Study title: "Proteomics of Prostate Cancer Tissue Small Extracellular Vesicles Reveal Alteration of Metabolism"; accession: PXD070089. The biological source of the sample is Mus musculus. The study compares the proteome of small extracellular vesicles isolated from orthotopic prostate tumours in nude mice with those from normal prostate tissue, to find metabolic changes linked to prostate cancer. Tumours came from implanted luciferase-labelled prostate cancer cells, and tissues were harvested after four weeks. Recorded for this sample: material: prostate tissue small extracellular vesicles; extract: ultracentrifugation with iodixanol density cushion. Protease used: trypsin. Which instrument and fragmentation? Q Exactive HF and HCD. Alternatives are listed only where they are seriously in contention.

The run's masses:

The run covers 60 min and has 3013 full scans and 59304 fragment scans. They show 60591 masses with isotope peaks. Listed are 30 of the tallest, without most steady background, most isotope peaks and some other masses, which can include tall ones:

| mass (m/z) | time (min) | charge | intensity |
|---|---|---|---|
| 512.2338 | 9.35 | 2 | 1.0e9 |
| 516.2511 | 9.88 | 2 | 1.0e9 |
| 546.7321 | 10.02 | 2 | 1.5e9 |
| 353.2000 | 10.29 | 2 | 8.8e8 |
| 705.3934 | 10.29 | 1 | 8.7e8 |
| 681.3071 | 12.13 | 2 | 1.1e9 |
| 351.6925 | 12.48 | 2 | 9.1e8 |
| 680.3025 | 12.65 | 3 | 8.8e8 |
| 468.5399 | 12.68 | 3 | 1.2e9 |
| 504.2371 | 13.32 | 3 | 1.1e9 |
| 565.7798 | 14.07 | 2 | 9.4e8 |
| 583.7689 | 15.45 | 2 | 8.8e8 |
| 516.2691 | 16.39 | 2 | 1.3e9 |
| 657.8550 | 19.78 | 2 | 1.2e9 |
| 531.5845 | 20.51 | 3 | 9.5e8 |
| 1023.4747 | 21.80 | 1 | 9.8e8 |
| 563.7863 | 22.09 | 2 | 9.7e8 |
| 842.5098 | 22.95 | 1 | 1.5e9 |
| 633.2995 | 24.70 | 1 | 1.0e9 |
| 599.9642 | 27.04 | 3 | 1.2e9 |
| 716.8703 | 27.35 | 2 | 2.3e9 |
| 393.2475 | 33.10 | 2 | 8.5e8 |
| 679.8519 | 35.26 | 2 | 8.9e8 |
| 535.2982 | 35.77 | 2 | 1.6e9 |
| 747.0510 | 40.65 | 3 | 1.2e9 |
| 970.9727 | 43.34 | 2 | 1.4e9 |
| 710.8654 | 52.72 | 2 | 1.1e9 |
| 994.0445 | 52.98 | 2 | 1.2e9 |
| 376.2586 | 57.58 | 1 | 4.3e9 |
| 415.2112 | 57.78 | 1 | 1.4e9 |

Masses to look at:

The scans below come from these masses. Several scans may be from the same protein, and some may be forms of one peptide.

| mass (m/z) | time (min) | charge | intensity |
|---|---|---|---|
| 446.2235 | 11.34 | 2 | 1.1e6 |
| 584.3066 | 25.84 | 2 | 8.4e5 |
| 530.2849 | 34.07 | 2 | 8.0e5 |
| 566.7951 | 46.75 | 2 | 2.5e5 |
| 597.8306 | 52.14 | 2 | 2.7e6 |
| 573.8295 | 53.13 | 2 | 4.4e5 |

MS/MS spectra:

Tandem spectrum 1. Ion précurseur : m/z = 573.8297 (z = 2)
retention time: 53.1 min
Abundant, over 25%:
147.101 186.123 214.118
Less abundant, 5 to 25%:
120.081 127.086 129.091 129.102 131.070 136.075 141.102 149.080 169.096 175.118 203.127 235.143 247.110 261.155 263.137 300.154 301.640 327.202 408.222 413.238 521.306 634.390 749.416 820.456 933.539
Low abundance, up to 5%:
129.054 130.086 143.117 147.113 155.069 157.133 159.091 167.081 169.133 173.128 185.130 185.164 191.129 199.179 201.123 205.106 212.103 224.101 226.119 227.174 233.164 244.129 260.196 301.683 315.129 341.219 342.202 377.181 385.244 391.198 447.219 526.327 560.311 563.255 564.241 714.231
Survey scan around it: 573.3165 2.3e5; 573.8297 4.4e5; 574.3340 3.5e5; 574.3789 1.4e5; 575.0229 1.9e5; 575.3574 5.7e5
Labelled peaks:
- y_1 +K, 147.113
- y_2 +N, 261.155
- y_3 +F, 408.222
- y_4 +L, 521.306
- y_5 +I, 634.390
- y_6 +D, 749.416
- y_7 +A, 820.456
- y_8 +I, 933.539
- b_2 +NV, 214.118
- b_3 +I, 327.202
- y_1-H2O, 129.102
- y_1-NH3, 130.086
- y_2-NH3, 244.129
- y_3-NH3, 391.198
- a_2, 186.123
- internal-IL-CO, 199.179
- internal-IL, 227.174
- internal-IAD, 300.154
- internal-DIL, 342.202
- internal-IADI, 413.238
- imm(F), 120.081
First choice: NVIADILFNK, probability 0.99

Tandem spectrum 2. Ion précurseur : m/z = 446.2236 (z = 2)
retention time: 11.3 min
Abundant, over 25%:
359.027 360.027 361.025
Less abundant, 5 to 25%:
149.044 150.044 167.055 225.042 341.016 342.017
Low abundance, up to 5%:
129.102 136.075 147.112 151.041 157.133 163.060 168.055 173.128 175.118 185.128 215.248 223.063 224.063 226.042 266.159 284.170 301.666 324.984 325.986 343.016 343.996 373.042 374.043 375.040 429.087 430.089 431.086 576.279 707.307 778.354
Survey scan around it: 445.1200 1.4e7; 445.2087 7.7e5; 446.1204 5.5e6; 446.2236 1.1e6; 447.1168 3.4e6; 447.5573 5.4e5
Labelled peaks:
- y_1 +K, 147.112
- y_2 +H, 284.170
- y_4 +YE, 576.279
- y_5 +M, 707.307
- y_6 +A, 778.354
- b_2 +IA, 185.128
- y_1-H2O, 129.102
- y_2-H2O, 266.159
- a_2, 157.133
- imm(Y), 136.075
First choice: IAMYEHK, probability 0.80 / other, probability 0.20

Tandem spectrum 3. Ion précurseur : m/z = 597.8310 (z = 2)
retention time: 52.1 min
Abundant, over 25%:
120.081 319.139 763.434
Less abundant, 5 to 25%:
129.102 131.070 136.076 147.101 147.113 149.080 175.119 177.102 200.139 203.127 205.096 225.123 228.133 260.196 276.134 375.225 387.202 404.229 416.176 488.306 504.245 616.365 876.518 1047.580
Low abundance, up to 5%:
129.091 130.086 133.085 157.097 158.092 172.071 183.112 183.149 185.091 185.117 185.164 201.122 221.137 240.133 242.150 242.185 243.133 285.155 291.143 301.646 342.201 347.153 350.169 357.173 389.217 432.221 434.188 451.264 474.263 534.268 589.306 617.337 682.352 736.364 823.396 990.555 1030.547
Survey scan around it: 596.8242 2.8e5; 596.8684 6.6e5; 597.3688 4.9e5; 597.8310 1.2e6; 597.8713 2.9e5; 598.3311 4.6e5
Labelled peaks:
- y_1 +K, 147.113
- y_2 +L, 260.196
- y_3 +D, 375.225
- y_4 +L, 488.306
- y_5 +Q, 616.365
- y_6 +F, 763.434
- y_7 +I, 876.518
- y_8 +N, 990.555
- y_9 +G, 1047.580
- b_2 +FG, 205.096
- b_3 +N, 319.139
- b_4 +I, 432.221
- y_1-H2O, 129.102
- y_1-NH3, 130.086
- y_2-H2O, 242.185
- a_2, 177.102
- a_3, 291.143
- a_4, 404.229
- internal-GN, 172.071
- internal-NI-CO, 200.139
- internal-NI, 228.133
- internal-QL, 242.150
- internal-FQ, 276.134
- internal-GNI, 285.155
- internal-LDL, 342.201
- internal-QLD, 357.173
- internal-IFQ, 389.217
- internal-FQLD, 504.245
- imm(F), 120.081
First choice: FGNIFQLDLK, probability 0.99

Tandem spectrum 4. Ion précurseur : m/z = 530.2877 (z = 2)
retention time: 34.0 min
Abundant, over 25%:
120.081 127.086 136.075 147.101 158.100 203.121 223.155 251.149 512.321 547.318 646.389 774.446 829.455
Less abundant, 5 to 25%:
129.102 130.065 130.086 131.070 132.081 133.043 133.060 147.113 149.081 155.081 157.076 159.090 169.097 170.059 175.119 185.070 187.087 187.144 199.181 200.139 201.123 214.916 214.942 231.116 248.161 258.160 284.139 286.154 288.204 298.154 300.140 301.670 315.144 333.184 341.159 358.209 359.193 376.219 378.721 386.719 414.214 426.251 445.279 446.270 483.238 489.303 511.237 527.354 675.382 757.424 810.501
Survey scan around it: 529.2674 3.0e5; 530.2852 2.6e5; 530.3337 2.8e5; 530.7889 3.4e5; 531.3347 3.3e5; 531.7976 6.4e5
Labelled peaks:
- y_1 +K, 147.113
- y_2 +T, 248.161
- y_3 +Q, 376.219
- y_4 +I, 489.303
- y_5 +W, 675.382
- y_6^2 +P, 386.719
- y_7 +G, 829.455
- b_2 +MV, 231.116
- y_1-H2O, 129.102
- y_1-NH3, 130.086
- y_3-H2O, 358.209
- y_3-NH3, 359.193
- a_2, 203.121
- internal-GPW, 341.159
- imm(W), 159.090
First choice: MVGPWIQTK, probability 0.99

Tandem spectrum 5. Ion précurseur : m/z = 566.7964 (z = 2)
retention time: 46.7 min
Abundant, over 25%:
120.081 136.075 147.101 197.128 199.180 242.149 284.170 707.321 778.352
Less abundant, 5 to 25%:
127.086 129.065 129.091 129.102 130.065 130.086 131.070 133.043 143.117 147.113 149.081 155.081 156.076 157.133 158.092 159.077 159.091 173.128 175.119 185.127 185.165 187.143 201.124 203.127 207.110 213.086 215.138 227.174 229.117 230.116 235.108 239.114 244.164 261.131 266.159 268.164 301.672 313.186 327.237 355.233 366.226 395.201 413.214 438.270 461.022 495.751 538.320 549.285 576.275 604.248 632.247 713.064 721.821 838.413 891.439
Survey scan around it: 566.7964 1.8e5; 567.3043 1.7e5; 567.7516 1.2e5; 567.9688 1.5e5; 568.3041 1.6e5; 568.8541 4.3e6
Labelled peaks:
- y_1 +K, 147.113
- y_2 +H, 284.170
- y_3 +E, 413.214
- y_4 +Y, 576.275
- y_5 +M, 707.321
- y_6 +A, 778.352
- y_7 +I, 891.439
- b_2 +GA, 129.065
- b_3 +L, 242.149
- b_4 +I, 355.233
- y_1-H2O, 129.102
- y_1-NH3, 130.086
- y_2-H2O, 266.159
- y_3-H2O, 395.201
- a_4, 327.237
- imm(Y), 136.075
First choice: GALIAMYEHK, probability 0.99

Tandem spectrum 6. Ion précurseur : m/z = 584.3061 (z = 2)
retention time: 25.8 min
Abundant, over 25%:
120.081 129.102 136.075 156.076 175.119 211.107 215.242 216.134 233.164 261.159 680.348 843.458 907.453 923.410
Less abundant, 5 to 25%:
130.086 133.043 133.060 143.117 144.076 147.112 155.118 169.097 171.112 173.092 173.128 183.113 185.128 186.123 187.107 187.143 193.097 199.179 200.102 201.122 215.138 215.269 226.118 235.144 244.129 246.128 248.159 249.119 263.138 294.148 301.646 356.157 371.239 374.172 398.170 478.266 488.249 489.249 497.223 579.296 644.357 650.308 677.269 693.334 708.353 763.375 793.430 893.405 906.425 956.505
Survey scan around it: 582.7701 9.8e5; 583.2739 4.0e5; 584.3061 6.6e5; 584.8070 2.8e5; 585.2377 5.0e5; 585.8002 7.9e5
Labelled peaks:
- y_1 +K, 147.112
- y_2 +M(ox), 294.148
- y_4 +AL, 478.266
- y_6 +TE, 708.353
- y_8 +AQ, 907.453
- b_2 +FL, 261.159
- y_1-H2O, 129.102
- y_1-NH3, 130.086
- y_6-CH4SO, 644.357
- y_8-CH4SO, 843.458
- a_2, 233.164
- imm(F), 120.081
First choice: FLAQTEALM(ox)K, probability 0.99

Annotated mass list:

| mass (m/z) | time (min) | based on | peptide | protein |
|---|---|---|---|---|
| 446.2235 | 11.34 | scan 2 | IAMYEHK (uncertain) | Gpi, if the peptide is right |
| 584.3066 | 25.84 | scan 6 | FLAQTEALM(ox)K | Gpi |
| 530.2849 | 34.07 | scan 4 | MVGPWIQTK | Actn4 |
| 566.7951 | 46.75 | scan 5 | GALIAMYEHK | Gpi |
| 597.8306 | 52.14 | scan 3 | FGNIFQLDLK | Cyp2e1 |
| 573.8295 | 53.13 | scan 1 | NVIADILFNK | Cyp2e1 |

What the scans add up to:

- Scans 1 and 3: 2 peptides of Cytochrome P450 2E1 (Cyp2e1, Q05421). These scans cover residues 42-51 and 178-187 of its 493 residues.
- Scans 5 and 6: 2 peptides of Glucose-6-phosphate isomerase (Gpi, P06745). These scans cover residues 429-438 and 488-497 of its 558 residues. Scan 2 may belong here too.